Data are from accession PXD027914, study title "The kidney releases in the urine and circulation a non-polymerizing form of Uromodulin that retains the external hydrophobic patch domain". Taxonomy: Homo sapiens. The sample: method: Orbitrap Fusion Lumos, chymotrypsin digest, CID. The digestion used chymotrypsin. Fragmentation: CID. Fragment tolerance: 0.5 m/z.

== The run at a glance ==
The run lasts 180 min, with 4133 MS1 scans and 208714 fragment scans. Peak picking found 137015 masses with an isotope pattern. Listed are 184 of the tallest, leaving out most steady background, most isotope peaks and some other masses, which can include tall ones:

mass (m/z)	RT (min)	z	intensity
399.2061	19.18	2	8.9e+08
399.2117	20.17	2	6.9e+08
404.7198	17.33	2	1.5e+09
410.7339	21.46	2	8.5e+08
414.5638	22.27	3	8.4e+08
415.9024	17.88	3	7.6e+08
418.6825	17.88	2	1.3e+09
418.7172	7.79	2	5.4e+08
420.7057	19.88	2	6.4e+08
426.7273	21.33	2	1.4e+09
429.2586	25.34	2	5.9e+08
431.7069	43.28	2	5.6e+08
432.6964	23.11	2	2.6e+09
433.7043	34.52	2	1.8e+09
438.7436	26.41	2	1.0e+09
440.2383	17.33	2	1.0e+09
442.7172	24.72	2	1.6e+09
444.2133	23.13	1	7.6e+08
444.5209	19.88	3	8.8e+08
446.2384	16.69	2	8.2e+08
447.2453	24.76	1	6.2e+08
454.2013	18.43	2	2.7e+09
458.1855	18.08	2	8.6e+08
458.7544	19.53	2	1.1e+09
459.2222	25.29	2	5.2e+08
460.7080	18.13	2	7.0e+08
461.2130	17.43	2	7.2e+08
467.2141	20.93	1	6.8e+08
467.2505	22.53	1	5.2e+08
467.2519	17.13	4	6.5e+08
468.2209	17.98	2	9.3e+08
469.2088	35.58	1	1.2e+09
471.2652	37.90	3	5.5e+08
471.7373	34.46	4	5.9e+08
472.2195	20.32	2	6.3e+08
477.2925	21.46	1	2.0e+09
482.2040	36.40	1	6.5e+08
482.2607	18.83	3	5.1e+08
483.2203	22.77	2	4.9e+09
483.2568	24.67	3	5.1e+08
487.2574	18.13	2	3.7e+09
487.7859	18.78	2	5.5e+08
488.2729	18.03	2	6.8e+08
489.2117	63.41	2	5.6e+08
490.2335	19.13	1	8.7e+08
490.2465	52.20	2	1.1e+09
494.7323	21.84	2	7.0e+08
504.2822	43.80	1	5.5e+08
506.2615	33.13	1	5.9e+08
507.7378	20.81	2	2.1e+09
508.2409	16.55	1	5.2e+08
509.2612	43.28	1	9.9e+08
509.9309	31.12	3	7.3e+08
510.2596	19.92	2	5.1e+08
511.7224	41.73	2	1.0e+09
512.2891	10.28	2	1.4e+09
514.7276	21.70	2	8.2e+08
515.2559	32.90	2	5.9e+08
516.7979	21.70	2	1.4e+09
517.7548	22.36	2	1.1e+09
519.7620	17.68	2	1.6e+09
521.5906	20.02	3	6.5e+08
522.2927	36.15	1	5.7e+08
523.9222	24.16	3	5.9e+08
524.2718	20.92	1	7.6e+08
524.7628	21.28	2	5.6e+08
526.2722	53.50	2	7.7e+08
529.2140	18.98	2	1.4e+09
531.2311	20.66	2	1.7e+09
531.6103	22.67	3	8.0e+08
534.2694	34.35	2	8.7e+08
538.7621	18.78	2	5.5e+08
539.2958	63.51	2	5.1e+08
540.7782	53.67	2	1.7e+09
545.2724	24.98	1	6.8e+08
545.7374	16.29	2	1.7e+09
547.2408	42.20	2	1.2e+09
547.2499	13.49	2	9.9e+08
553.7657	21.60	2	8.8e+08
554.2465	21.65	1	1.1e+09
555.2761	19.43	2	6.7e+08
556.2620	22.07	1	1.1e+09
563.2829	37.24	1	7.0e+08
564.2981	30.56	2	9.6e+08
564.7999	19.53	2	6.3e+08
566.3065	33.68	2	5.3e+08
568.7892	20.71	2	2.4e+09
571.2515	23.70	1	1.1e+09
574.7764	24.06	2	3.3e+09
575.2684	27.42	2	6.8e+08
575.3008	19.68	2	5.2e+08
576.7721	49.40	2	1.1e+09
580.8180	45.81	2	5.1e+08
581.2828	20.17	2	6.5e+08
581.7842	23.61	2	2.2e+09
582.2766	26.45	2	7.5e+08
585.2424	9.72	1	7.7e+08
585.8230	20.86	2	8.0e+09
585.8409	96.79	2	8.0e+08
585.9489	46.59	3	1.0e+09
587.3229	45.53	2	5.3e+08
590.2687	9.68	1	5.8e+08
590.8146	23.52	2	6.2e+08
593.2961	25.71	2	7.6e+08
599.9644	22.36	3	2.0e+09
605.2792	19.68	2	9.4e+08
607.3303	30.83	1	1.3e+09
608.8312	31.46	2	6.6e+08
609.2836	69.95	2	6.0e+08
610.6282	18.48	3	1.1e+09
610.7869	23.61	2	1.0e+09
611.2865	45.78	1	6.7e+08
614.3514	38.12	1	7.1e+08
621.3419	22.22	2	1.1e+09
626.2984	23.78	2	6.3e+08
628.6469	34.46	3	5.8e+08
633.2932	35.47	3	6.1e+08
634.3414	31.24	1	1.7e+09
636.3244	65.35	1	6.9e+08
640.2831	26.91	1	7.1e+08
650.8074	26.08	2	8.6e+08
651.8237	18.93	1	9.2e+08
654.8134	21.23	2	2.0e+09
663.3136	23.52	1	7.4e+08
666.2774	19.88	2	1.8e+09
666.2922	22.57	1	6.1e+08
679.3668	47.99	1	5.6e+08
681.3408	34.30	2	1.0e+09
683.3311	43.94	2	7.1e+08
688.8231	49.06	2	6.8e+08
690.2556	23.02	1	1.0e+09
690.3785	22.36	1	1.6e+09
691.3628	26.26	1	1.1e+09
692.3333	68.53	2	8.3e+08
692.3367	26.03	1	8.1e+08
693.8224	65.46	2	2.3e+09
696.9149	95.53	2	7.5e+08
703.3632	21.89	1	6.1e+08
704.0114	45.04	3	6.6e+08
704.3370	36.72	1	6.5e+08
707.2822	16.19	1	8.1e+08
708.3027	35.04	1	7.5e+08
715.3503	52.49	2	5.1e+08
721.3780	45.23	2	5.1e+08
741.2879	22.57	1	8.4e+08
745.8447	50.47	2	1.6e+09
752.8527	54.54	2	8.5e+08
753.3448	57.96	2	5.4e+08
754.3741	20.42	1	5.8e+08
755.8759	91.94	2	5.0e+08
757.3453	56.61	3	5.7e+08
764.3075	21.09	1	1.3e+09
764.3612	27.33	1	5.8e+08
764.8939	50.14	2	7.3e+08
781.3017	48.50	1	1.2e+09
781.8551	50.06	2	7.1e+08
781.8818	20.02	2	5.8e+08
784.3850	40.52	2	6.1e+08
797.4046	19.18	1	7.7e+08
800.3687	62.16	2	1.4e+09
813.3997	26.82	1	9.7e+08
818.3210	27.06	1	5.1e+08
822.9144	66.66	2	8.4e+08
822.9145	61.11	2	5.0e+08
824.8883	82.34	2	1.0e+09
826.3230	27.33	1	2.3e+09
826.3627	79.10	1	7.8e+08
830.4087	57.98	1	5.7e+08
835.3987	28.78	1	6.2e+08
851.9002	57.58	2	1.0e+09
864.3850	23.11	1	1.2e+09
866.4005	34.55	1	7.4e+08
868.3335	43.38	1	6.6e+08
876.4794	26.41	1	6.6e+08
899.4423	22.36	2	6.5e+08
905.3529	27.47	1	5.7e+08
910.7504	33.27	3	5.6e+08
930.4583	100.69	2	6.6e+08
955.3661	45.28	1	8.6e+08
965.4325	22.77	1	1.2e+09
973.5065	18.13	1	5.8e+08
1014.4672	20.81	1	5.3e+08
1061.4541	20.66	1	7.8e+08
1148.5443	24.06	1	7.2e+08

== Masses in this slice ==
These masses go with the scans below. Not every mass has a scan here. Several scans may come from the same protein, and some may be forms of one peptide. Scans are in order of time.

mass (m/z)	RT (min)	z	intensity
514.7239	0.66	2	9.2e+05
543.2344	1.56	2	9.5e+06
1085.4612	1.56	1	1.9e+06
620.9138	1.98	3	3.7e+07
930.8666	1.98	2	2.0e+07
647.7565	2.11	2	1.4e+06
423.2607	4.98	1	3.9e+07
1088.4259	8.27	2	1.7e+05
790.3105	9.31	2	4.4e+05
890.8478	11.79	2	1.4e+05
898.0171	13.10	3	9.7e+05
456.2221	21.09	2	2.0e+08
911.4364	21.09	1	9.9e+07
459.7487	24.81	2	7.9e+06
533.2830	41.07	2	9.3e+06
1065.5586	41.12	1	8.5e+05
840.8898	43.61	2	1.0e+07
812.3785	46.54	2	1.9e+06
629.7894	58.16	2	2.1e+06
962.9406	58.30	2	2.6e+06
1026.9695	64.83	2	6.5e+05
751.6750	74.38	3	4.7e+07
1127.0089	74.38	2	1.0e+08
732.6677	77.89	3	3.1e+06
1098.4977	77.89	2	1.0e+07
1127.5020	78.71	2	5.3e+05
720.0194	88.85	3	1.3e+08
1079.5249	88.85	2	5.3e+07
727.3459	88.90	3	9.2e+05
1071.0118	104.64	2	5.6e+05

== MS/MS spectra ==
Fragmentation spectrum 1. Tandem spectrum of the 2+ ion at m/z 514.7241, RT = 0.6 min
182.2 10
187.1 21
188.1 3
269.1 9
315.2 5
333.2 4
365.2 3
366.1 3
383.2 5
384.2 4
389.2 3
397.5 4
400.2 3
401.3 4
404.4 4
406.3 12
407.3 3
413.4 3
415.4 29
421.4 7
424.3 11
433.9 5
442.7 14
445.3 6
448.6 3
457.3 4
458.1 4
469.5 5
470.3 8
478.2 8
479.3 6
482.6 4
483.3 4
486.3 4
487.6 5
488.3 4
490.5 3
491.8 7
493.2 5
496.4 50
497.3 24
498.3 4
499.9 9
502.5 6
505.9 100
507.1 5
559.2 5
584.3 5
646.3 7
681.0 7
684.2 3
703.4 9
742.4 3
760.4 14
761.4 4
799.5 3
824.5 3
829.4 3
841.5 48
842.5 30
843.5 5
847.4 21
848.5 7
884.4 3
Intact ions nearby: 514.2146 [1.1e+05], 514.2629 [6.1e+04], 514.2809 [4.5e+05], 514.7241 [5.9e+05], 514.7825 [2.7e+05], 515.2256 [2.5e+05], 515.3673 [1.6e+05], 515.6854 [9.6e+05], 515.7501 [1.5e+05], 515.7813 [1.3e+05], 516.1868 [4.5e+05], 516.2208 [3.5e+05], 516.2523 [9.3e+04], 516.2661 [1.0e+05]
Assigned peaks: 182.2 -> y1, 269.1 -> y2, 383.2 -> y4, 470.3 -> y5, 584.3 -> y7, 884.4 -> y10, 442.7 -> y10^2+, 445.3 -> b5, 559.2 -> b7, 646.3 -> b8, 703.4 -> b9, 760.4 -> b10, 847.4 -> b11, 424.3 -> b11^2+, 365.2 -> y4-H2O, 742.4 -> b10-H2O, 829.4 -> b11-H2O, 415.4 -> b11-H2O^2+, 505.9 -> p-H2O^2+, 761.4 -> b10 M+1, 848.5 -> b11 M+1
Candidate sequences:
1) GSGSRGGSGGSY - very strong, 99%
From: Keratin, type I cytoskeletal 9 (KRT9, P35527) (or a close relative), a common contaminant

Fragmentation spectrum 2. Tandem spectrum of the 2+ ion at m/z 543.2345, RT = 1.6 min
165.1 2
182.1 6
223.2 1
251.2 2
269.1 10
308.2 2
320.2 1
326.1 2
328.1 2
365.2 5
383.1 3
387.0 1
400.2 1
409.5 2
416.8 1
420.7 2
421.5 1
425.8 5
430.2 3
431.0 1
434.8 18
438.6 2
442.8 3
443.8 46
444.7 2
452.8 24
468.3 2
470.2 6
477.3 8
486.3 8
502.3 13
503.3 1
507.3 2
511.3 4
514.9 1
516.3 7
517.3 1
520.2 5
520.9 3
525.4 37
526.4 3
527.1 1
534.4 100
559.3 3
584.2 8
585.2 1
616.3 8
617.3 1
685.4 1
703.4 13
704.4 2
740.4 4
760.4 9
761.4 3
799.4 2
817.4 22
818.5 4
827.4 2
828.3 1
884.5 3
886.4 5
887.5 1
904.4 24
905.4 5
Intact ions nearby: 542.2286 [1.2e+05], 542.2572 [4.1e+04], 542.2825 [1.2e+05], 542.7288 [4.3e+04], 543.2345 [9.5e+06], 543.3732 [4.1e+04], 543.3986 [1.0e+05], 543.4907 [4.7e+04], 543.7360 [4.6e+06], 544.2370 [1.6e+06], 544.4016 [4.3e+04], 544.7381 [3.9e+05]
Relative to scan 1, the neutral mass is about 57.02 Da heavier. Recurring here: that scan's y1, y2, y4, y5, y7, y10 and y10^2+. Moved by the same mass: scan 1's b5 to 502.3 (b6 here), b7 to 616.3 (b8 here), b8 to 703.4 (b9 here), b9 to 760.4 (b10 here), b10 to 817.4 (b11 here).
Assigned peaks: 182.1 -> y1, 269.1 -> y2, 326.1 -> y3, 383.1 -> y4, 470.2 -> y5, 584.2 -> y7, 740.4 -> y8, 827.4 -> y9, 884.5 -> y10, 442.8 -> y10^2+, 486.3 -> y11^2+, 502.3 -> b6, 559.3 -> b7, 616.3 -> b8, 703.4 -> b9, 760.4 -> b10, 817.4 -> b11, 904.4 -> b12, 452.8 -> b12^2+, 365.2 -> y4-H2O, 477.3 -> y11-H2O^2+, 799.4 -> b11-H2O, 886.4 -> b12-H2O, 443.8 -> b12-H2O^2+, 534.4 -> p-H2O^2+, 503.3 -> b6 M+1, 585.2 -> y7 M+1, 617.3 -> b8 M+1, 704.4 -> b9 M+1, 761.4 -> b10 M+1, 818.5 -> b11 M+1, 828.3 -> y9 M+1, 905.4 -> b12 M+1
Candidate sequences:
1) GGSGSRGGSGGSY - very strong, 99%
From: Keratin, type I cytoskeletal 9 (KRT9, P35527) (or a close relative), a common contaminant

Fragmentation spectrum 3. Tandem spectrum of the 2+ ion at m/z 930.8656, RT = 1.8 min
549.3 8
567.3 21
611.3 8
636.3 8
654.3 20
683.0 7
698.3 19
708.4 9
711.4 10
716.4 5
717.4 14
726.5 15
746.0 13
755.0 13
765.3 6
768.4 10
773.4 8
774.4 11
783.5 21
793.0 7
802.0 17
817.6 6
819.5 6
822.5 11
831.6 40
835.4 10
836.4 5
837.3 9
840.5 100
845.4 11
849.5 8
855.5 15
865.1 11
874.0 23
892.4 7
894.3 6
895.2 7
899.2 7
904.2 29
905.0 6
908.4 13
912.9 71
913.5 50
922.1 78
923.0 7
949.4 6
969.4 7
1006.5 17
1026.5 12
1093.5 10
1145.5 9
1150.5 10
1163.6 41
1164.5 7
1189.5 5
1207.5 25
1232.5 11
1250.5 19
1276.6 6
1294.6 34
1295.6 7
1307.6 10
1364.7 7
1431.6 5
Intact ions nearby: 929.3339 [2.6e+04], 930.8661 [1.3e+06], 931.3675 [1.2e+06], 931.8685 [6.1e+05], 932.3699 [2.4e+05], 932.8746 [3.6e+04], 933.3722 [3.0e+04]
Assigned peaks: 611.3 -> y7, 698.3 -> y8, 835.4 -> y9, 892.4 -> y10, 949.4 -> y11, 1006.5 -> y12, 1093.5 -> y13, 1150.5 -> y14, 1207.5 -> y15, 1294.6 -> y16, 1431.6 -> y17, 716.4 -> y17^2+, 773.4 -> y19^2+, 802.0 -> y20^2+, 845.4 -> y21^2+, 874.0 -> y22^2+, 567.3 -> b8, 654.3 -> b9, 711.4 -> b10, 768.4 -> b11, 855.5 -> b12, 969.4 -> b14, 1026.5 -> b15, 1163.6 -> b16, 1250.5 -> b17, 1307.6 -> b18, 1364.7 -> b19, 726.5 -> b20^2+, 755.0 -> b21^2+, 783.5 -> b22^2+, 840.5 -> b23^2+, 1189.5 -> y15-H2O, 1276.6 -> y16-H2O, 865.1 -> y22-H2O^2+, 549.3 -> b8-H2O, 636.3 -> b9-H2O, 837.3 -> b12-H2O, 894.3 -> b13-H2O, 1145.5 -> b16-H2O, 1232.5 -> b17-H2O, 831.6 -> b23-H2O^2+, 922.1 -> p-H2O^2+, 836.4 -> y9 M+1, 1164.5 -> b16 M+1, 1295.6 -> y16 M+1
Candidate sequences:
1) GGGSGGGHSGGSGGGHSGGSGGNY - very strong, 99%
From: Keratin, type I cytoskeletal 9 (KRT9, P35527) (or a close relative), a common contaminant

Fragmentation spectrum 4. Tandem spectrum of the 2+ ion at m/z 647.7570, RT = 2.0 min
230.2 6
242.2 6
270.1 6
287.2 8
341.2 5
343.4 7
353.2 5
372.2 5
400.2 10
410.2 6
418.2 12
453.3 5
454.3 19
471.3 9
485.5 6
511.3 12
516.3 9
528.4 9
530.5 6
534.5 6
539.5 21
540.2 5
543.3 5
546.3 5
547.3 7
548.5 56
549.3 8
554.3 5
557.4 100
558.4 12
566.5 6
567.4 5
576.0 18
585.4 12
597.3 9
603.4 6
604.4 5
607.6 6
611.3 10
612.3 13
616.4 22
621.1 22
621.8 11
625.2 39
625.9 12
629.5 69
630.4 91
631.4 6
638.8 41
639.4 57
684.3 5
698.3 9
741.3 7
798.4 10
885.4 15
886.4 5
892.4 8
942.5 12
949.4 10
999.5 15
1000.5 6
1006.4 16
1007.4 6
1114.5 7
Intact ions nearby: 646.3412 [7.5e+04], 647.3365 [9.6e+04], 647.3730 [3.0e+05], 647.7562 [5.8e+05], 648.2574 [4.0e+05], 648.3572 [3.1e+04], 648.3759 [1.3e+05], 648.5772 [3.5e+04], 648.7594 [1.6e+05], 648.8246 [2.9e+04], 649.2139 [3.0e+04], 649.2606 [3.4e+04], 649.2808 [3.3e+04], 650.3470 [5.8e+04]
Relative to scan 3, this peptide measures about 566.22 Da lighter. The peaks in common include scan 3's y7, y8, y10, y11 and y12. Moved by the same mass, divided by the ion's charge: that scan's b16 to 597.3 (b8 here), b17 to 684.3 (b9 here), b18 to 741.3 (b10 here), b19 to 798.4 (b11 here), b23^2+ to 557.4 (b15^2+ here).
Assigned peaks: 353.2 -> y3, 410.2 -> y4, 554.3 -> y6, 611.3 -> y7, 698.3 -> y8, 418.2 -> y9^2+, 892.4 -> y10, 949.4 -> y11, 1006.4 -> y12, 547.3 -> y13^2+, 576.0 -> y14^2+, 597.3 -> b8, 684.3 -> b9, 741.3 -> b10, 798.4 -> b11, 885.4 -> b12, 942.5 -> b13, 999.5 -> b14, 557.4 -> b15^2+, 638.8 -> p-H2O^2+, 886.4 -> b12 M+1, 1000.5 -> b14 M+1, 1007.4 -> y12 M+1
Candidate sequences:
1) SGGSGGGHSGGSGGNY - very strong, 99%
From: Keratin, type I cytoskeletal 9 (KRT9, P35527) (or a close relative), a common contaminant

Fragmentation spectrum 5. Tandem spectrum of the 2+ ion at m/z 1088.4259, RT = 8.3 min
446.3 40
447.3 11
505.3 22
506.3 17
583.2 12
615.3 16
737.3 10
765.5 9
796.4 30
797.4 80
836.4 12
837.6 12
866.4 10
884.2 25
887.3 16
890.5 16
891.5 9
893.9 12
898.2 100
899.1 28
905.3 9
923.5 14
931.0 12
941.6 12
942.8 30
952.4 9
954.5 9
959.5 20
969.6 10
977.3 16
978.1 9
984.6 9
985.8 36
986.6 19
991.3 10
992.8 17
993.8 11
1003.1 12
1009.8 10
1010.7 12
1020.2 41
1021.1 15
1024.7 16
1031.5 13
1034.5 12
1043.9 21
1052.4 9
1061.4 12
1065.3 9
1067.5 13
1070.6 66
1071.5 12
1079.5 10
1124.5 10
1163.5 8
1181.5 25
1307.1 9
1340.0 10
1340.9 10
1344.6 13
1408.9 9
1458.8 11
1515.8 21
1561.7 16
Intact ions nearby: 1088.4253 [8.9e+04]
Assigned peaks: 615.3 -> y8, 866.4 -> y11, 923.5 -> y12, 1067.5 -> y14, 1124.5 -> y15, 1181.5 -> y16, 1344.6 -> y17, 1458.8 -> y19, 1515.8 -> y20, 931.0 -> y25^2+, 959.5 -> y26^2+, 1003.1 -> y27^2+, 1031.5 -> y28^2+, 1052.4 -> b15, 1561.7 -> b22, 1034.5 -> b15-H2O, 1079.5 -> p-H2O^2+
Candidate sequences:
1) GGGSGSGGGSGGGYGGGSGGGHSGGSGGGH - very strong, 99%
From: Keratin, type I cytoskeletal 9 (KRT9, P35527) (or a close relative), a common contaminant

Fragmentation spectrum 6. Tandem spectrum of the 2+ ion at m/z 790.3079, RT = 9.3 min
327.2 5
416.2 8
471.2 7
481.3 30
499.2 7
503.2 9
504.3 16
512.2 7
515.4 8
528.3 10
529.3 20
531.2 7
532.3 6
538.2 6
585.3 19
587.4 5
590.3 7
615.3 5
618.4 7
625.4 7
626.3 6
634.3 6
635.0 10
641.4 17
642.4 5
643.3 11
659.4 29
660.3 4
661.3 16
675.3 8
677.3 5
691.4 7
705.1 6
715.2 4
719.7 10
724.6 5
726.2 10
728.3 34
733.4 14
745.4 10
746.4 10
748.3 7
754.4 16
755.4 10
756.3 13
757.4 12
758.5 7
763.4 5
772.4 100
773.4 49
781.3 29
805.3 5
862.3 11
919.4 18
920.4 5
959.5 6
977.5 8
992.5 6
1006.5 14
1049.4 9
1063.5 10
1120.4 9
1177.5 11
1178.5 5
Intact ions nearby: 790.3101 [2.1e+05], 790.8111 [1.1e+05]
Compared with scan 5, this peptide measures about 596.24 Da lighter. Moved by the same mass: that scan's y12 to 327.2 (y4 here), y14 to 471.2 (y6 here), y15 to 528.3 (y7 here), y16 to 585.3 (y8 here), y17 to 748.3 (y9 here).
Assigned peaks: 327.2 -> y4, 471.2 -> y6, 528.3 -> y7, 585.3 -> y8, 748.3 -> y9, 805.3 -> y10, 862.3 -> y11, 919.4 -> y12, 1006.5 -> y13, 1063.5 -> y14, 1120.4 -> y15, 1177.5 -> y16, 733.4 -> y20^2+, 661.3 -> b10, 499.2 -> b8-H2O, 643.3 -> b10-H2O, 977.5 -> b14-H2O, 781.3 -> p-H2O^2+, 920.4 -> y12 M+1, 1178.5 -> y16 M+1
Candidate sequences:
1) GGGSGSGGGSGGGYGGGSGGGH - very strong, 99%
From: Keratin, type I cytoskeletal 9 (KRT9, P35527) (or a close relative), a common contaminant

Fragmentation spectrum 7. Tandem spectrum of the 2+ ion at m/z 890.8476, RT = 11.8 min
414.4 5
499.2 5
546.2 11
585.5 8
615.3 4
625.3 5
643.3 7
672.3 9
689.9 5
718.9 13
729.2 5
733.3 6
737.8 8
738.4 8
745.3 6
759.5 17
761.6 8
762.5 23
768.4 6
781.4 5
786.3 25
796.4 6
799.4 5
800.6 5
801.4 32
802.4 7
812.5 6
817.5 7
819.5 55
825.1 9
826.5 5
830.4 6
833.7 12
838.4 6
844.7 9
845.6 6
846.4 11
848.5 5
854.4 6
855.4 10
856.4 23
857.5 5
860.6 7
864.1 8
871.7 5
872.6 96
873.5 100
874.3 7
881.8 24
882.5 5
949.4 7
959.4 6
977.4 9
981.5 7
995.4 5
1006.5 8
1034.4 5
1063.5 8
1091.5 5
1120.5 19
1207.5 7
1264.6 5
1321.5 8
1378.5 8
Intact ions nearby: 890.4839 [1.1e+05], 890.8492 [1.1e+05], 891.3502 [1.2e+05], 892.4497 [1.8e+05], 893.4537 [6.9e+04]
Relative to scan 6, the neutral mass is about 201.08 Da heavier. Shifted by that mass: that scan's y6 to 672.3 (y9 here), y7 to 729.2 (y10 here), y8 to 786.3 (y11 here), y9 to 949.4 (y12 here), y10 to 1006.5 (y13 here).
Assigned peaks: 615.3 -> y8, 672.3 -> y9, 729.2 -> y10, 786.3 -> y11, 949.4 -> y12, 1006.5 -> y13, 1063.5 -> y14, 1120.5 -> y15, 1207.5 -> y16, 1264.6 -> y17, 1321.5 -> y18, 1378.5 -> y19, 689.9 -> y19^2+, 733.3 -> y20^2+, 833.7 -> y23^2+, 995.4 -> b14, 768.4 -> y11-H2O, 499.2 -> b8-H2O, 643.3 -> b10-H2O, 977.4 -> b14-H2O, 1034.4 -> b15-H2O, 1091.5 -> b16-H2O, 546.2 -> a9, 825.1 -> b23^2+ or y23-H2O^2+, 881.8 -> p-H2O^2+
Candidate sequences:
1) GGGSGSGGGSGGGYGGGSGGGHSGG - very strong, 99%
From: Keratin, type I cytoskeletal 9 (KRT9, P35527) (or a close relative), a common contaminant

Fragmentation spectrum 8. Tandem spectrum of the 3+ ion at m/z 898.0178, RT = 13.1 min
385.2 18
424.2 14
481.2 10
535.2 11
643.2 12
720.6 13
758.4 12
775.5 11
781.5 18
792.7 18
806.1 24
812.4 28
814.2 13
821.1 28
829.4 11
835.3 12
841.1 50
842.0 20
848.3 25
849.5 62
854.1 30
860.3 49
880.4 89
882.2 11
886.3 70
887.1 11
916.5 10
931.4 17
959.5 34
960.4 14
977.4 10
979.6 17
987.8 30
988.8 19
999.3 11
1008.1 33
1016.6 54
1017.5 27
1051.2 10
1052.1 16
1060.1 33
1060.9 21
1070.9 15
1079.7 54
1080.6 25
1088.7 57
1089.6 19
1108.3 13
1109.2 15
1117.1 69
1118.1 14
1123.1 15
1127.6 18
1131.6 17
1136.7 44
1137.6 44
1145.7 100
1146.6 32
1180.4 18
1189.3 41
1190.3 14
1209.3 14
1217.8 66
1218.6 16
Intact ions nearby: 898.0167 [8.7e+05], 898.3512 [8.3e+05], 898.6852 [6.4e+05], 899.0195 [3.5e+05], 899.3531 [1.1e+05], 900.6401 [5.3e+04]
Compared with scan 5, this peptide measures about 516.19 Da heavier. Shifted by that mass, divided by the ion's charge: scan 5's y8 to 1131.6 (y15 here), y25^2+ to 1189.3 (y32^2+ here), y26^2+ to 1217.8 (y33^2+ here).
Assigned peaks: 535.2 -> y7, 1131.6 -> y15, 821.1 -> y22^2+, 849.5 -> y23^2+, 931.4 -> y24^2+, 959.5 -> y25^2+, 987.8 -> y26^2+, 1016.6 -> y27^2+, 1060.1 -> y28^2+, 1088.7 -> y29^2+, 1117.1 -> y30^2+, 1145.7 -> y31^2+, 1189.3 -> y32^2+, 1217.8 -> y33^2+, 860.3 -> y35^3+, 775.5 -> b12, 781.5 -> b22^2+, 882.2 -> b25^2+, 1079.7 -> b30^2+, 1123.1 -> b31^2+, 385.2 -> b6-H2O, 643.2 -> b10-H2O, 814.2 -> b13-H2O, 977.4 -> b14-H2O, 916.5 -> b26-H2O^2+
Candidate sequences:
1) GGGSGSGGGSGGGYGGGSGGGHSGGSGGGHSGGSGGN - very strong, 99%
From: Keratin, type I cytoskeletal 9 (KRT9, P35527) (or a close relative), a common contaminant

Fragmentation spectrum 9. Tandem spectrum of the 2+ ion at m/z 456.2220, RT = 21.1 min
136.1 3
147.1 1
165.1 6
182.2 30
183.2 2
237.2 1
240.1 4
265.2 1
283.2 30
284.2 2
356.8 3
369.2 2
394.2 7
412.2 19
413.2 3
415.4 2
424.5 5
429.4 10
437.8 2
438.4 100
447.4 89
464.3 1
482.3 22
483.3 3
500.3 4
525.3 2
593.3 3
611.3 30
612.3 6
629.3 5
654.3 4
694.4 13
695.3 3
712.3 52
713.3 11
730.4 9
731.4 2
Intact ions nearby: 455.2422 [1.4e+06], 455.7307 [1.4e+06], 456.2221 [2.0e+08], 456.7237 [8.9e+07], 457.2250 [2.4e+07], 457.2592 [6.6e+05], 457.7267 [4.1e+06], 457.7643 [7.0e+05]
Assigned peaks: 182.2 -> y1, 283.2 -> y2, 412.2 -> y3, 525.3 -> y4, 654.3 -> y5, 500.3 -> b4, 629.3 -> b5, 730.4 -> b6, 165.1 -> y1-NH3, 265.2 -> y2-H2O, 394.2 -> y3-H2O, 240.1 -> b2-H2O, 369.2 -> b3-H2O, 482.3 -> b4-H2O, 611.3 -> b5-H2O, 712.3 -> b6-H2O, 447.4 -> p-H2O^2+, 136.1 -> imm(Y), 413.2 -> y3 M+1, 713.3 -> b6-H2O M+1, 731.4 -> b6 M+1
Candidate sequences:
1) EKEIETY - very strong, 99%
From: Keratin, type I cytoskeletal 9 (KRT9, P35527) (or a close relative), a common contaminant

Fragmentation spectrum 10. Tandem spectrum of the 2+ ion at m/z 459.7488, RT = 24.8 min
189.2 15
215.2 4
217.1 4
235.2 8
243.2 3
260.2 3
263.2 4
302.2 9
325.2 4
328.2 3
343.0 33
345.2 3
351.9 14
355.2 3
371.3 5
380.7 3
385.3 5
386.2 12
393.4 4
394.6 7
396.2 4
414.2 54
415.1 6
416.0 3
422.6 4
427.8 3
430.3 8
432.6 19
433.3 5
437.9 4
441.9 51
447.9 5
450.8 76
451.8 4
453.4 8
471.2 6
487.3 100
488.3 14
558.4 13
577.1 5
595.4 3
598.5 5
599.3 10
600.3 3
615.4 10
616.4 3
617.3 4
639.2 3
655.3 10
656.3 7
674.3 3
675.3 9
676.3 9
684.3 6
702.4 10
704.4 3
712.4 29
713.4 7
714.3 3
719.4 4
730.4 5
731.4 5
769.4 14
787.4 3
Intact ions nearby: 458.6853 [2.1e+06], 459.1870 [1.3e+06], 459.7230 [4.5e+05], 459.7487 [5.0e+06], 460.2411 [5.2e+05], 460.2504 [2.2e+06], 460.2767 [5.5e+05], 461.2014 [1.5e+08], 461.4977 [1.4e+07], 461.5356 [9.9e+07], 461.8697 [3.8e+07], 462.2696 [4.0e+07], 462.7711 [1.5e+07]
Assigned peaks: 189.2 -> y2, 302.2 -> y3, 430.3 -> y4, 487.3 -> y5, 558.4 -> y6, 615.4 -> y7, 702.4 -> y8, 351.9 -> y8^2+, 217.1 -> b2, 617.3 -> b7, 730.4 -> b8, 787.4 -> b9, 414.2 -> b5-H2O, 471.2 -> b6-H2O, 599.3 -> b7-H2O, 712.4 -> b8-H2O, 769.4 -> b9-H2O, 343.0 -> b4-H2O or y8-H2O^2+, 450.8 -> p-H2O^2+, 415.1 -> b5-H2O M+1, 488.3 -> y5 M+1, 616.4 -> y7 M+1
Candidate sequences:
1) ESSGAGKIGL - very strong, 99%
From: Keratin, type I cytoskeletal 9 (KRT9, P35527) (or a close relative), a common contaminant

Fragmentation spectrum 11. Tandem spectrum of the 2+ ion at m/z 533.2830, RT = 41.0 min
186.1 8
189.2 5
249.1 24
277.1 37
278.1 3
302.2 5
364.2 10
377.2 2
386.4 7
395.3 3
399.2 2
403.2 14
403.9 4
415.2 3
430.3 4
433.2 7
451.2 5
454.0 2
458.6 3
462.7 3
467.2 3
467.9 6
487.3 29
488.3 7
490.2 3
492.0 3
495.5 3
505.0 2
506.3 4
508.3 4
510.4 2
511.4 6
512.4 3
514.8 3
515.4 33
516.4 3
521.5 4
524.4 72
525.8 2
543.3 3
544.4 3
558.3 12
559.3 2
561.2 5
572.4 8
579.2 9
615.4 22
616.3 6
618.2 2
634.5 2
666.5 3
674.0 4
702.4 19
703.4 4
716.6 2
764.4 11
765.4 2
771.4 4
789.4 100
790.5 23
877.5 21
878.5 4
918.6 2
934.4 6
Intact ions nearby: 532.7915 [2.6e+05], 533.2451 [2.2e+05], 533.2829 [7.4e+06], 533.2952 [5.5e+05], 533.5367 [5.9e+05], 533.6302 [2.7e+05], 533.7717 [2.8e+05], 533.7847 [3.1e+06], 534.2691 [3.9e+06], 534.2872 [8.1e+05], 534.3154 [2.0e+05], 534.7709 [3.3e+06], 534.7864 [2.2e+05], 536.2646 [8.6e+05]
Compared with scan 10, the neutral mass is about 147.07 Da heavier. Shared peaks include that scan's y2, y3, y4, y5, y6, y7 and y8. Shifted by that mass: scan 10's b2 to 364.2 (b3 here), b7 to 764.4 (b8 here), b8 to 877.5 (b9 here), b9 to 934.4 (b10 here).
Assigned peaks: 189.2 -> y2, 302.2 -> y3, 430.3 -> y4, 487.3 -> y5, 558.3 -> y6, 615.4 -> y7, 702.4 -> y8, 789.4 -> y9, 918.6 -> y10, 277.1 -> b2, 364.2 -> b3, 451.2 -> b4, 508.3 -> b5, 579.2 -> b6, 764.4 -> b8, 877.5 -> b9, 934.4 -> b10, 771.4 -> y9-H2O, 433.2 -> b4-H2O, 490.2 -> b5-H2O, 561.2 -> b6-H2O, 618.2 -> b7-H2O, 249.1 -> a2, 524.4 -> p-H2O^2+, 488.3 -> y5 M+1, 559.3 -> y6 M+1, 616.3 -> y7 M+1, 703.4 -> y8 M+1, 765.4 -> b8 M+1, 790.5 -> y9 M+1, 878.5 -> b9 M+1
Candidate sequences:
1) FESSGAGKIGL - very strong, 99%
From: Keratin, type I cytoskeletal 9 (KRT9, P35527) (or a close relative), a common contaminant

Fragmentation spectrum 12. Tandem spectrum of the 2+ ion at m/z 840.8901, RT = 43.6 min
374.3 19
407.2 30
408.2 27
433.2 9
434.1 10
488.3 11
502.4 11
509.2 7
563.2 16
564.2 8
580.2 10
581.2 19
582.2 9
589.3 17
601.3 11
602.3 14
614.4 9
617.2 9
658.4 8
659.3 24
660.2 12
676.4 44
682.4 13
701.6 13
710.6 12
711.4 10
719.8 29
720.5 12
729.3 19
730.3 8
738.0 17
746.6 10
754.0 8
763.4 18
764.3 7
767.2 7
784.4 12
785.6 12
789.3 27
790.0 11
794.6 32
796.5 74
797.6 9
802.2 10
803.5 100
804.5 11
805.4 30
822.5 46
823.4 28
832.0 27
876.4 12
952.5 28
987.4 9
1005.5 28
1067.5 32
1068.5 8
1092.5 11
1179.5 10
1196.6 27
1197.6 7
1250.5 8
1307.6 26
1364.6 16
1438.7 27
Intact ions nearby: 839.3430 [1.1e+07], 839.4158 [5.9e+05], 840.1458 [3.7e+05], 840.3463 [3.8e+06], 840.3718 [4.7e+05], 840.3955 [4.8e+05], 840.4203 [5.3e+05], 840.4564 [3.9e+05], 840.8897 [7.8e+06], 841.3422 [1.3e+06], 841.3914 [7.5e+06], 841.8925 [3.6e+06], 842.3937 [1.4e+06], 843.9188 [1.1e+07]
Assigned peaks: 374.3 -> y4, 502.4 -> y6, 589.3 -> y7, 676.4 -> y8, 805.4 -> y9, 952.5 -> y10, 1067.5 -> y11, 1196.6 -> y12, 1438.7 -> y15, 719.8 -> y15^2+, 784.4 -> y16^2+, 614.4 -> b6, 729.3 -> b7, 876.4 -> b8, 1005.5 -> b9, 1092.5 -> b10, 1179.5 -> b11, 1307.6 -> b13, 1364.6 -> b14, 803.5 -> b16^2+, 658.4 -> y8-H2O, 659.3 -> y8-NH3, 987.4 -> b9-H2O, 794.6 -> b16-H2O^2+, 832.0 -> p-H2O^2+, 660.2 -> y8-NH3 M+1, 730.3 -> b7 M+1, 1068.5 -> y11 M+1, 1197.6 -> y12 M+1
Candidate sequences:
1) LEGGQEDFESSGAGKIG - very strong, 99%
From: Keratin, type I cytoskeletal 9 (KRT9, P35527) (or a close relative), a common contaminant

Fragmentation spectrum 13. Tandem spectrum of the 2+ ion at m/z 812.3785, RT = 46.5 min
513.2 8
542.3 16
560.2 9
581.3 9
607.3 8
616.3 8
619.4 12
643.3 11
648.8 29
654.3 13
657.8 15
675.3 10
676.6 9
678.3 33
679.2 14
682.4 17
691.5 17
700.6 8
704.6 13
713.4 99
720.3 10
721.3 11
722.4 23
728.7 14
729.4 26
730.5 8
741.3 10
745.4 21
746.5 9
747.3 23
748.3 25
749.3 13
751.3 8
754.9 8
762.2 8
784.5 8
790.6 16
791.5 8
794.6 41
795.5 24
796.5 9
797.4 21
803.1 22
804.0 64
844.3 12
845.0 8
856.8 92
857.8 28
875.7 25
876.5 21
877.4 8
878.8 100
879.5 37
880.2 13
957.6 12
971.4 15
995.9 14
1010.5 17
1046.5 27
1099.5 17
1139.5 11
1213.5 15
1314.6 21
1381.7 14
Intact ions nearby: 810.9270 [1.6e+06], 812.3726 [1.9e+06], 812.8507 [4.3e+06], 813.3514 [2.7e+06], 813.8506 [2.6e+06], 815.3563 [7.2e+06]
Compared with scan 12, the neutral mass is about 57.02 Da lighter. The peaks in common include that scan's b7. Moved by the same mass: that scan's y8 to 619.4 (y7 here), y9 to 748.3 (y8 here), y11 to 1010.5 (y10 here), y12 to 1139.5 (y11 here), y15 to 1381.7 (y14 here).
Assigned peaks: 619.4 -> y7, 748.3 -> y8, 1010.5 -> y10, 1139.5 -> y11, 1381.7 -> y14, 691.5 -> y14^2+, 729.4 -> b7, 730.5 -> b7 M+1, 749.3 -> y8 M+1
Candidate sequences:
1) LEGGQEDFESSGAGKI - strong, 85%
From: Keratin, type I cytoskeletal 9 (KRT9, P35527) (or a close relative), a common contaminant

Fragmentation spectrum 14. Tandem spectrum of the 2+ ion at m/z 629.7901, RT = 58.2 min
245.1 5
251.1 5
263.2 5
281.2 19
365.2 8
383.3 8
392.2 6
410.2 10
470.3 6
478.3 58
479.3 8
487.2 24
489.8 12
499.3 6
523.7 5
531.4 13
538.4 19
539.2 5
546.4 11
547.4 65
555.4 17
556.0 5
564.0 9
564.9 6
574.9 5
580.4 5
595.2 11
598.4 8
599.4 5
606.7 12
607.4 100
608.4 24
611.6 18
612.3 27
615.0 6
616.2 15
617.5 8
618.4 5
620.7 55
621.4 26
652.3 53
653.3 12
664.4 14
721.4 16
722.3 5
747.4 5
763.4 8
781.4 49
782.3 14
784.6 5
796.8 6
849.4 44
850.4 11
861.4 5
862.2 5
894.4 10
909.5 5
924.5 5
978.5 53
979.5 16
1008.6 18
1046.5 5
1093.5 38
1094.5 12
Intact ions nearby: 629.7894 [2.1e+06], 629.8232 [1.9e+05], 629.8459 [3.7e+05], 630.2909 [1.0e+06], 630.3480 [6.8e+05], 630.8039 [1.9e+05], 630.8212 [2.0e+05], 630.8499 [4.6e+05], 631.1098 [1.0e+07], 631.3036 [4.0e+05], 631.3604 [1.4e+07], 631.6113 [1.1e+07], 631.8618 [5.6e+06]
Assigned peaks: 281.2 -> y2, 410.2 -> y3, 595.2 -> y5, 652.3 -> y6, 781.4 -> y7, 894.4 -> y8, 365.2 -> b3, 478.3 -> b4, 607.4 -> b5, 664.4 -> b6, 721.4 -> b7, 849.4 -> b8, 978.5 -> b9, 489.8 -> b9^2+, 1093.5 -> b10, 547.4 -> b10^2+, 263.2 -> y2-H2O, 392.2 -> y3-H2O, 763.4 -> y7-H2O, 620.7 -> p-H2O^2+, 479.3 -> b4 M+1, 608.4 -> b5 M+1, 653.3 -> y6 M+1, 722.3 -> b7 M+1, 782.3 -> y7 M+1, 850.4 -> b8 M+1, 979.5 -> b9 M+1, 1094.5 -> b10 M+1
Candidate sequences:
1) HNLLEGGQEDF - very strong, 99%
From: Keratin, type I cytoskeletal 9 (KRT9, P35527) (or a close relative), a common contaminant

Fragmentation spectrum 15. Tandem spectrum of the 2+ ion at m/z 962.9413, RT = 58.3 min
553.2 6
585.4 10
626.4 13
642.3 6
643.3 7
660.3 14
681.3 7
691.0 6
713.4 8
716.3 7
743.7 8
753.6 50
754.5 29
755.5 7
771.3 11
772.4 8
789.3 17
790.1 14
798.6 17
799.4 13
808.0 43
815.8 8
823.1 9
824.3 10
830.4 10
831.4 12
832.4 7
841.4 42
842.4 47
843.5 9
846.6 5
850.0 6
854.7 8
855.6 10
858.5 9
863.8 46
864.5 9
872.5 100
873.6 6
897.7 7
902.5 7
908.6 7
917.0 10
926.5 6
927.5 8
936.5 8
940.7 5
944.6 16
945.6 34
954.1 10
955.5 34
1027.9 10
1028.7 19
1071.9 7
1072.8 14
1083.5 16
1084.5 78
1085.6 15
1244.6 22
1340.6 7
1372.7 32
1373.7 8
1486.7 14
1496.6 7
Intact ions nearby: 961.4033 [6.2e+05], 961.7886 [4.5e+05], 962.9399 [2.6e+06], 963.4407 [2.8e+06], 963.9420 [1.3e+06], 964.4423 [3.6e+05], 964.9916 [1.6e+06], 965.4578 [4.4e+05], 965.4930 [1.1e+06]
Assigned peaks: 553.2 -> y4, 681.3 -> y5, 841.4 -> y6, 1083.5 -> y8, 1340.6 -> y10, 1496.6 -> y11, 798.6 -> y12^2+, 585.4 -> b5, 713.4 -> b6, 842.4 -> b7, 955.5 -> b8, 1084.5 -> b9, 1244.6 -> b10, 1372.7 -> b11, 1486.7 -> b12, 808.0 -> b13^2+, 872.5 -> b14^2+, 824.3 -> y6-NH3, 927.5 -> a8, 954.1 -> p-H2O^2+, 843.5 -> b7 M+1, 1085.6 -> b9 M+1, 1373.7 -> b11 M+1
Candidate sequences:
1) ITDVRQEIEC[+57.0215]QNQEY - very strong, 99%
From: Keratin, type I cytoskeletal 9 (KRT9, P35527) (or a close relative), a common contaminant

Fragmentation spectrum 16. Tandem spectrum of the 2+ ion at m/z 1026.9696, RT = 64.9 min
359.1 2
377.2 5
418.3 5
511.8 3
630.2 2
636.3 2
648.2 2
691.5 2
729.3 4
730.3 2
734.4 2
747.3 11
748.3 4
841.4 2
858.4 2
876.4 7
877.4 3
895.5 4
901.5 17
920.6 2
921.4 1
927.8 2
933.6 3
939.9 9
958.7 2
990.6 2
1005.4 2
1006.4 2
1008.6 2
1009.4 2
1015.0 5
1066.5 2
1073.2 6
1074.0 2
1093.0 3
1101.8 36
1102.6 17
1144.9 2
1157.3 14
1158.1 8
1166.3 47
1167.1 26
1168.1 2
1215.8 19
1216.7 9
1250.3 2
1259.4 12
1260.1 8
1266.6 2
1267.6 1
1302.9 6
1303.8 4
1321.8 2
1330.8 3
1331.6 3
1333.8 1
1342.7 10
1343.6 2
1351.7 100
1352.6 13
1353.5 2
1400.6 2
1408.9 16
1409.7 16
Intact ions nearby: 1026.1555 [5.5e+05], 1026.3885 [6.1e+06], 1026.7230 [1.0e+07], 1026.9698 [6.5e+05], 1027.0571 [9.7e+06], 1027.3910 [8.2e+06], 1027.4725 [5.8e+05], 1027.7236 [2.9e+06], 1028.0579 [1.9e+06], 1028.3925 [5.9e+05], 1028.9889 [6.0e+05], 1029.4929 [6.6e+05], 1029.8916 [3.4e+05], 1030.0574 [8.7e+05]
Assigned peaks: -
Candidate sequences: not identified

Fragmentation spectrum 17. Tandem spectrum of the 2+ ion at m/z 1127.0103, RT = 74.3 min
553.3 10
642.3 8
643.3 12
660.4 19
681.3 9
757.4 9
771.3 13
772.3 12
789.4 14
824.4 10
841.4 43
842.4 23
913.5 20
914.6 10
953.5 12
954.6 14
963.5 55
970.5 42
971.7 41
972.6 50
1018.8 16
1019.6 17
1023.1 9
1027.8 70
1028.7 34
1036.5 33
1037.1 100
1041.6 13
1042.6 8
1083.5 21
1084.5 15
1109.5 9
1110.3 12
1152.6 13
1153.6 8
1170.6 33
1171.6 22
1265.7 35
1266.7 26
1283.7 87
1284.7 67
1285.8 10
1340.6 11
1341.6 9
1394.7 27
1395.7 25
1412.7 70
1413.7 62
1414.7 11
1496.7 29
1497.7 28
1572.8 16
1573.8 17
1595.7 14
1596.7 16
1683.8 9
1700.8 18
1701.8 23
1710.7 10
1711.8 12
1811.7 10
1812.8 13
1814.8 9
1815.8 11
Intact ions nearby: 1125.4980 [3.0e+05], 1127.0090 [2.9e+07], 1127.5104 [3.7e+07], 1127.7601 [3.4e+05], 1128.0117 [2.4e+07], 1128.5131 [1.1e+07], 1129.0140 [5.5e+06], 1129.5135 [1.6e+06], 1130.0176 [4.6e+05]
Against scan 15, the neutral mass is about 328.14 Da heavier. Shared peaks include scan 15's y4, y5, y6, y8, y10 and y11. Moved by the same mass: scan 15's b5 to 913.5 (b8 here), b6 to 1041.6 (b9 here), b7 to 1170.6 (b10 here), b8 to 1283.7 (b11 here), b9 to 1412.7 (b12 here).
Assigned peaks: 553.3 -> y4, 681.3 -> y5, 841.4 -> y6, 970.5 -> y7, 1083.5 -> y8, 1340.6 -> y10, 1496.7 -> y11, 1595.7 -> y12, 1710.7 -> y13, 1811.7 -> y14, 757.4 -> b7, 913.5 -> b8, 1041.6 -> b9, 1170.6 -> b10, 1283.7 -> b11, 642.3 -> b11^2+, 1412.7 -> b12, 1572.8 -> b13, 1700.8 -> b14, 1814.8 -> b15, 1036.5 -> b17^2+, 824.4 -> y6-NH3, 1152.6 -> b10-H2O, 1265.7 -> b11-H2O, 1394.7 -> b12-H2O, 1683.8 -> b14-NH3, 842.4 -> y6 M+1, 914.6 -> b8 M+1, 1042.6 -> b9 M+1, 1084.5 -> y8 M+1, 1171.6 -> b10 M+1, 1284.7 -> b11 M+1, 1341.6 -> y10 M+1, 1413.7 -> b12 M+1, 1497.7 -> y11 M+1, 1573.8 -> b13 M+1, 1596.7 -> y12 M+1, 1701.8 -> b14 M+1, 1711.8 -> y13 M+1, 1812.8 -> y14 M+1, 1815.8 -> b15 M+1
Candidate sequences:
1) EAQITDVRQEIEC[+57.0215]QNQEY - very strong, 99%
From: Keratin, type I cytoskeletal 9 (KRT9, P35527) (or a close relative), a common contaminant

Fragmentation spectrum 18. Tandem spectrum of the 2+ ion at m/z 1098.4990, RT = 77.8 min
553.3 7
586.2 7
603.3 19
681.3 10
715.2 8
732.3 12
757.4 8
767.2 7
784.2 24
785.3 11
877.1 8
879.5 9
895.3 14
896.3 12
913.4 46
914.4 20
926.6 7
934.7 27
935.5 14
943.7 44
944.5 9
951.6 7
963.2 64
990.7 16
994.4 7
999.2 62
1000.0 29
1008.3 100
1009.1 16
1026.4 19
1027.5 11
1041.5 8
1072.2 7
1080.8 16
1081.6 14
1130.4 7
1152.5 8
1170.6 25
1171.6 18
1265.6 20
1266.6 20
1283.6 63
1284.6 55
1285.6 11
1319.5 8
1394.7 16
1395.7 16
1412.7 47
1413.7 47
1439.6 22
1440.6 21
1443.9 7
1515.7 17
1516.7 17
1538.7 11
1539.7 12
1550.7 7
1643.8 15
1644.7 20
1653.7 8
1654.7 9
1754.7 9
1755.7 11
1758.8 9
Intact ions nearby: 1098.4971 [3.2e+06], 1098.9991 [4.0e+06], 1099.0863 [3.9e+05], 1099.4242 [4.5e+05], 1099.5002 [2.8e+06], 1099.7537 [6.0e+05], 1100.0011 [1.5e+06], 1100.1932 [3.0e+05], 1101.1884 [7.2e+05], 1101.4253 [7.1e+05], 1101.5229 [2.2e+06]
Against scan 17, this peptide measures about 57.02 Da lighter. Shared peaks include that scan's b7, b9, b10, b12, y4 and y5. Moved by the same mass: that scan's b13 to 1515.7, b14 to 1643.8, y6 to 784.2, y7 to 913.4, y8 to 1026.4.
Assigned peaks: 553.3 -> y4, 681.3 -> y5, 784.2 -> y6, 913.4 -> y7, 1026.4 -> y8, 1439.6 -> y11, 1538.7 -> y12, 1653.7 -> y13, 1754.7 -> y14, 757.4 -> b7, 1041.5 -> b9, 1170.6 -> b10, 1412.7 -> b12, 1515.7 -> b13, 1643.8 -> b14, 879.5 -> b15^2+, 943.7 -> b16^2+, 767.2 -> y6-NH3, 1152.5 -> b10-H2O, 1265.6 -> b11-H2O, 1266.6 -> b11-NH3, 1394.7 -> b12-H2O, 1395.7 -> b12-NH3, 895.3 -> y7-H2O or b8-H2O, 1283.6 -> b11 or y10, 785.3 -> y6 M+1, 914.4 -> y7 M+1, 1027.5 -> y8 M+1, 1171.6 -> b10 M+1, 1413.7 -> b12 M+1, 1440.6 -> y11 M+1, 1516.7 -> b13 M+1, 1539.7 -> y12 M+1, 1654.7 -> y13 M+1, 1755.7 -> y14 M+1
Candidate sequences:
1) EAQITDVRQEIECQNQEY - very strong, 99%
From: Keratin, type I cytoskeletal 9 (KRT9, P35527) (or a close relative), a common contaminant

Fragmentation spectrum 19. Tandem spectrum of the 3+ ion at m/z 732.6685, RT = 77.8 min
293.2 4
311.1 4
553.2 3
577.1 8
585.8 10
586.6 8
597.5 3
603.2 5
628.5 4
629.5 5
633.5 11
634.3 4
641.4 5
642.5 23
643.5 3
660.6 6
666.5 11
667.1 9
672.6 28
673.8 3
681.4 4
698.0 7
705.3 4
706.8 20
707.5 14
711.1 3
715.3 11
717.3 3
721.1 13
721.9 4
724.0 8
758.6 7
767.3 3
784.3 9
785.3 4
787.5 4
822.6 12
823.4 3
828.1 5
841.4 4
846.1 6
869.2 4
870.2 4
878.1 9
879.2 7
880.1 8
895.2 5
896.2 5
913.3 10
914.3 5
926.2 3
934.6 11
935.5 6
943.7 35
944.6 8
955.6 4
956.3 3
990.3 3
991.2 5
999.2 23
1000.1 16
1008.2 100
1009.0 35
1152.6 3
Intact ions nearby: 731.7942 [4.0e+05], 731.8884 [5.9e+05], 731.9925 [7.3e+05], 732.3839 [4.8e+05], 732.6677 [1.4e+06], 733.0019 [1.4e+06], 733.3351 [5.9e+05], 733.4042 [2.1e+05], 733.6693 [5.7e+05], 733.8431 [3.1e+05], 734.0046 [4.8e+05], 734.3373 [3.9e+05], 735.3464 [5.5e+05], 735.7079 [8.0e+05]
The same neutral mass as scan 18, at another charge and at about the same time. Recurring here: that scan's b16^2+, y4, y5, y6 and y7.
Assigned peaks: 553.2 -> y4, 681.4 -> y5, 784.3 -> y6, 913.3 -> y7, 878.1 -> y14^2+, 585.8 -> b10^2+, 642.5 -> b11^2+, 706.8 -> b12^2+, 822.6 -> b14^2+, 943.7 -> b16^2+, 1008.2 -> b17^2+, 293.2 -> y2-H2O, 1152.6 -> b10-H2O, 934.6 -> y15^2+ or b16-H2O^2+, 785.3 -> y6 M+1, 914.3 -> y7 M+1
Candidate sequences:
1) EAQITDVRQEIECQNQEY - very strong, 99%
From: Keratin, type I cytoskeletal 9 (KRT9, P35527) (or a close relative), a common contaminant

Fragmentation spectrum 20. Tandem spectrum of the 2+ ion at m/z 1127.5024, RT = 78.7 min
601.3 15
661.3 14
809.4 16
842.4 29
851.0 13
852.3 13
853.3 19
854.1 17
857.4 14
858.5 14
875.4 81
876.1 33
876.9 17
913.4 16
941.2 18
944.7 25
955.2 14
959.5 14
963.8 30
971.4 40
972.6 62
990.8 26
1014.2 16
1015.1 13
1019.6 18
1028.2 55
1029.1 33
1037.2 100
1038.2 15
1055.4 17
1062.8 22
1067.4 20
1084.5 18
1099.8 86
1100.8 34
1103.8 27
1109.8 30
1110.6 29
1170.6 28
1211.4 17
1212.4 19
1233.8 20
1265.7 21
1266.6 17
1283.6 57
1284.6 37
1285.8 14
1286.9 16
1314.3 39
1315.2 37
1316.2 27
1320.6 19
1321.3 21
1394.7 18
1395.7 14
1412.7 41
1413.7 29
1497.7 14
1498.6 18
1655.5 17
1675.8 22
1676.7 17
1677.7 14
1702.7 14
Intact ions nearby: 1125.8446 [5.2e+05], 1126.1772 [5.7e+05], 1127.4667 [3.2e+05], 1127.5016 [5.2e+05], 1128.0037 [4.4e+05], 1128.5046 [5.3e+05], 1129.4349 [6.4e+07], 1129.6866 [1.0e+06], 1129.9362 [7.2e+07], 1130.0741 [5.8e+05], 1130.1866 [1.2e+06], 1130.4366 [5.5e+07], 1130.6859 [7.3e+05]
Relative to scan 17, the neutral mass is about 0.98 Da heavier. The peaks in common include that scan's b8, b10, b11 and b12.
Assigned peaks: 842.4 -> y6, 971.4 -> y7, 1084.5 -> y8, 1497.7 -> y11, 913.4 -> b8, 1170.6 -> b10, 1283.6 -> b11, 1412.7 -> b12, 851.0 -> b14^2+, 972.6 -> b16^2+, 1037.2 -> b17^2+, 1067.4 -> y8-NH3, 1265.7 -> b11-H2O, 1394.7 -> b12-H2O, 1284.6 -> b11 M+1, 1413.7 -> b12 M+1
Candidate sequences:
1) EAQITDVRQEIEC[+57.0215]QN[+0.9840]QEY - moderate, 80%
2) EAQITDVRQEIEC[+57.0215]QNQ[+0.9840]EY - very weak, 15%
3) EAQITDVRQEIEC[+57.0215]Q[+0.9840]NQEY - very weak, 5%
Same sequence; the site is what is uncertain.
From: Keratin, type I cytoskeletal 9 (KRT9, P35527) (or a close relative), a common contaminant

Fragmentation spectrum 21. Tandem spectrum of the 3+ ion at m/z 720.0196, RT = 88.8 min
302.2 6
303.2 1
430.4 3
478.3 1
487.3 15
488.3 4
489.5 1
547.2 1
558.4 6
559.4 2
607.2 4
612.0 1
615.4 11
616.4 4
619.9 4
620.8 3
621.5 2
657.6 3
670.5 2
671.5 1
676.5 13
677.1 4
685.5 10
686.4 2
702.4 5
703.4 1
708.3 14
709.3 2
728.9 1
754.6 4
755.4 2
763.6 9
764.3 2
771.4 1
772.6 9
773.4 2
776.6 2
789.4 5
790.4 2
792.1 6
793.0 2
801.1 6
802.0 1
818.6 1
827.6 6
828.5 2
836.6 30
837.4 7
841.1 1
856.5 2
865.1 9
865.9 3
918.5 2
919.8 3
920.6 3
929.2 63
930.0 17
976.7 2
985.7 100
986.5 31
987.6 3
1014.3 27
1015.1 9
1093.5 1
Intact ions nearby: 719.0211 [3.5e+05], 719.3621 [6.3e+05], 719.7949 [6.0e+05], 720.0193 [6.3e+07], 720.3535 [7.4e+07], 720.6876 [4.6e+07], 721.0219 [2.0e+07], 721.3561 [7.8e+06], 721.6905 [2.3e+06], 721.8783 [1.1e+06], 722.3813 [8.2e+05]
Relative to scan 11, the neutral mass is about 1092.49 Da heavier. The peaks in common include scan 11's y3, y4, y5, y6, y7, y8, y9 and y10.
Assigned peaks: 302.2 -> y3, 430.4 -> y4, 487.3 -> y5, 558.4 -> y6, 615.4 -> y7, 702.4 -> y8, 789.4 -> y9, 918.5 -> y10, 607.2 -> b5, 1093.5 -> b10, 685.5 -> b12^2+, 772.6 -> b14^2+, 801.1 -> b15^2+, 836.6 -> b16^2+, 865.1 -> b17^2+, 929.2 -> b18^2+, 985.7 -> b19^2+, 1014.3 -> b20^2+, 763.6 -> b14-H2O^2+, 676.5 -> b12-H2O^2+ or b20^3+, 488.3 -> y5 M+1, 559.4 -> y6 M+1, 616.4 -> y7 M+1, 703.4 -> y8 M+1, 790.4 -> y9 M+1
Candidate sequences:
1) HNLLEGGQEDFESSGAGKIGL - very strong, 99%
From: Keratin, type I cytoskeletal 9 (KRT9, P35527) (or a close relative), a common contaminant

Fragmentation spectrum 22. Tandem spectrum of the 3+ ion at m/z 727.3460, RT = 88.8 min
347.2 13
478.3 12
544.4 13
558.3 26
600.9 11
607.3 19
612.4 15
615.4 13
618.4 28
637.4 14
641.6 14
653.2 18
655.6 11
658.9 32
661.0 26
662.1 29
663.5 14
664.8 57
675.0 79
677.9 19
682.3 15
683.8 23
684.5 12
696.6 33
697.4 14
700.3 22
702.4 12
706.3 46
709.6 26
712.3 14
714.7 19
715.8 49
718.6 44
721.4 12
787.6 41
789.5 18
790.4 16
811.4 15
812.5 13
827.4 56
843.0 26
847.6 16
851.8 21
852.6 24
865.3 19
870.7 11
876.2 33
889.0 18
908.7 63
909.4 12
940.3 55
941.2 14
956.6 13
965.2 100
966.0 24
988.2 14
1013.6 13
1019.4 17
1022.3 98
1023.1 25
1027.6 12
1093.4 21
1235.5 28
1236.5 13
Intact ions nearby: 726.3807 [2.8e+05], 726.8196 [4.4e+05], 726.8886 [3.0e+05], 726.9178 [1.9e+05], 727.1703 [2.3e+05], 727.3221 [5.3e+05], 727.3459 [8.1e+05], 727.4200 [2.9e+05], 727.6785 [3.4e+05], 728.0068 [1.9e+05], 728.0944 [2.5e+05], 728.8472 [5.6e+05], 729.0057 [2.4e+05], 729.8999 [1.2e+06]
Relative to scan 21, the neutral mass is about 21.98 Da heavier. Shared peaks include that scan's b5, b10, y6, y7, y8 and y9. Shifted by that mass, divided by the ion's charge: scan 21's b12^2+ to 696.6, b16^2+ to 847.6, b17^2+ to 876.2.
Assigned peaks: 558.3 -> y6, 615.4 -> y7, 702.4 -> y8, 789.5 -> y9, 544.4 -> y11^2+, 787.6 -> y16^2+, 851.8 -> y17^2+, 908.7 -> y18^2+, 965.2 -> y19^2+, 1022.3 -> y20^2+, 478.3 -> b4, 607.3 -> b5, 1093.4 -> b10, 696.6 -> b12^2+, 847.6 -> b16^2+, 876.2 -> b17^2+, 664.8 -> b19^3+, 347.2 -> b3-H2O, 940.3 -> b18^2+ or y10
Candidate sequences:
1) HNLLEGGQEDFESSGAGKIGL with a sodium ion in place of a proton (+21.982 Da); the site is not settled - strong, 90%
From: Keratin, type I cytoskeletal 9 (KRT9, P35527) (or a close relative), a common contaminant

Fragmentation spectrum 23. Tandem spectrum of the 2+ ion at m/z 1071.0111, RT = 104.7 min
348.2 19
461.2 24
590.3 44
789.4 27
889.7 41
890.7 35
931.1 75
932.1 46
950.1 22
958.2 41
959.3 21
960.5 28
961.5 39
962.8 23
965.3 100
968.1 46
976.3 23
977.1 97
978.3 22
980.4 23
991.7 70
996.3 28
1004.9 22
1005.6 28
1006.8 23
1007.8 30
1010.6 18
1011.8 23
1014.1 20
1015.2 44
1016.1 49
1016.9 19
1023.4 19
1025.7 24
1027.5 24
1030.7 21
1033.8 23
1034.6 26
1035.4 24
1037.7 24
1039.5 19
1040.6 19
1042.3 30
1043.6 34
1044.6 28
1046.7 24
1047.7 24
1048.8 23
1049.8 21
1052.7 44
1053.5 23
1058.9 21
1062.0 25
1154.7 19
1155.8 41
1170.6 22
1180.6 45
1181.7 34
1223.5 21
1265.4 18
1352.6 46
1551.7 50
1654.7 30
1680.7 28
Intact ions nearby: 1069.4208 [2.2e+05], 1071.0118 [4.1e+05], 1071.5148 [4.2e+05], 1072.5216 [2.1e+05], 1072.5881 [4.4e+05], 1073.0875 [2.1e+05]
Assigned peaks: 789.4 -> y9, 1180.6 -> y12, 1551.7 -> y16, 1680.7 -> y17, 348.2 -> b3, 461.2 -> b4, 590.3 -> b5, 961.5 -> b9, 1223.5 -> b11, 1352.6 -> b12, 1654.7 -> b16, 977.1 -> b19^2+, 1005.6 -> b20^2+, 1062.0 -> p-H2O^2+, 1181.7 -> y12 M+1
Candidate sequences:
1) HN[-17.0265]LLEGGQEDFESSGAGKIGL - very weak, 35%
From: Keratin, type I cytoskeletal 9 (KRT9, P35527) (or a close relative), a common contaminant, if the peptide is right

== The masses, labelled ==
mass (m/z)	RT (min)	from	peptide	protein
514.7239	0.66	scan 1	GSGSRGGSGGSY	KRT9 (or a close relative), a contaminant
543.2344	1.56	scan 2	GGSGSRGGSGGSY	KRT9 (or a close relative), a contaminant
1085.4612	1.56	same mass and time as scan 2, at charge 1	GGSGSRGGSGGSY	KRT9 (or a close relative), a contaminant
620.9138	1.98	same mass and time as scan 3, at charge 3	GGGSGGGHSGGSGGGHSGGSGGNY	KRT9 (or a close relative), a contaminant
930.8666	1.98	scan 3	GGGSGGGHSGGSGGGHSGGSGGNY	KRT9 (or a close relative), a contaminant
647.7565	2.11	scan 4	SGGSGGGHSGGSGGNY	KRT9 (or a close relative), a contaminant
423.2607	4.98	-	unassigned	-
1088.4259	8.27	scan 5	GGGSGSGGGSGGGYGGGSGGGHSGGSGGGH	KRT9 (or a close relative), a contaminant
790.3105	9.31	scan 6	GGGSGSGGGSGGGYGGGSGGGH	KRT9 (or a close relative), a contaminant
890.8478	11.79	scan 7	GGGSGSGGGSGGGYGGGSGGGHSGG	KRT9 (or a close relative), a contaminant
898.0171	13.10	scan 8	GGGSGSGGGSGGGYGGGSGGGHSGGSGGGHSGGSGGN	KRT9 (or a close relative), a contaminant
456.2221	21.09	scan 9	EKEIETY	KRT9 (or a close relative), a contaminant
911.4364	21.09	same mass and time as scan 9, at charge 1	EKEIETY	KRT9 (or a close relative), a contaminant
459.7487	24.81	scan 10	ESSGAGKIGL	KRT9 (or a close relative), a contaminant
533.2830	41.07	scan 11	FESSGAGKIGL	KRT9 (or a close relative), a contaminant
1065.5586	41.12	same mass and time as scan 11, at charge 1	FESSGAGKIGL	KRT9 (or a close relative), a contaminant
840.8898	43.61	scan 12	LEGGQEDFESSGAGKIG	KRT9 (or a close relative), a contaminant
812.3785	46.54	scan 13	LEGGQEDFESSGAGKI	KRT9 (or a close relative), a contaminant
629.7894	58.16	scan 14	HNLLEGGQEDF	KRT9 (or a close relative), a contaminant
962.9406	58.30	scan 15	ITDVRQEIEC[+57.0215]QNQEY	KRT9 (or a close relative), a contaminant
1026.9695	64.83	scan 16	unassigned	-
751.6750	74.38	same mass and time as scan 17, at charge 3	EAQITDVRQEIEC[+57.0215]QNQEY	KRT9 (or a close relative), a contaminant
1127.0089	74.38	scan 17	EAQITDVRQEIEC[+57.0215]QNQEY	KRT9 (or a close relative), a contaminant
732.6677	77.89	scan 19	EAQITDVRQEIECQNQEY	KRT9 (or a close relative), a contaminant
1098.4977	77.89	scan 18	EAQITDVRQEIECQNQEY	KRT9 (or a close relative), a contaminant
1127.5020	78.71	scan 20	EAQITDVRQEIEC[+57.0215]QN[+0.9840]QEY (site uncertain)	KRT9 (or a close relative), a contaminant
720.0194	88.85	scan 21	HNLLEGGQEDFESSGAGKIGL	KRT9 (or a close relative), a contaminant
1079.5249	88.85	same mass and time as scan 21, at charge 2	HNLLEGGQEDFESSGAGKIGL	KRT9 (or a close relative), a contaminant
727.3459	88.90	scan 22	HNLLEGGQEDFESSGAGKIGL with a sodium ion in place of a proton (+21.982 Da) (unlocalised)	KRT9 (or a close relative), a contaminant
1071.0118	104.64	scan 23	HN[-17.0265]LLEGGQEDFESSGAGKIGL (only a guess)	KRT9 (or a close relative), a contaminant, if the peptide is right

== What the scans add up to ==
- Scans 1, 2, 3, 4, 5, 6, 7, 8, 9, 10, 11, 12, 13, 14, 15, 17, 18, 19, 20, 21 and 22: 17 peptides of Keratin, type I cytoskeletal 9 (KRT9, P35527), a common contaminant. These scans cover residues 420-437, 448-475 and 508-558 of its 623 residues. 1 of the peptides could also come from a close relative. Scan 23 may belong here too.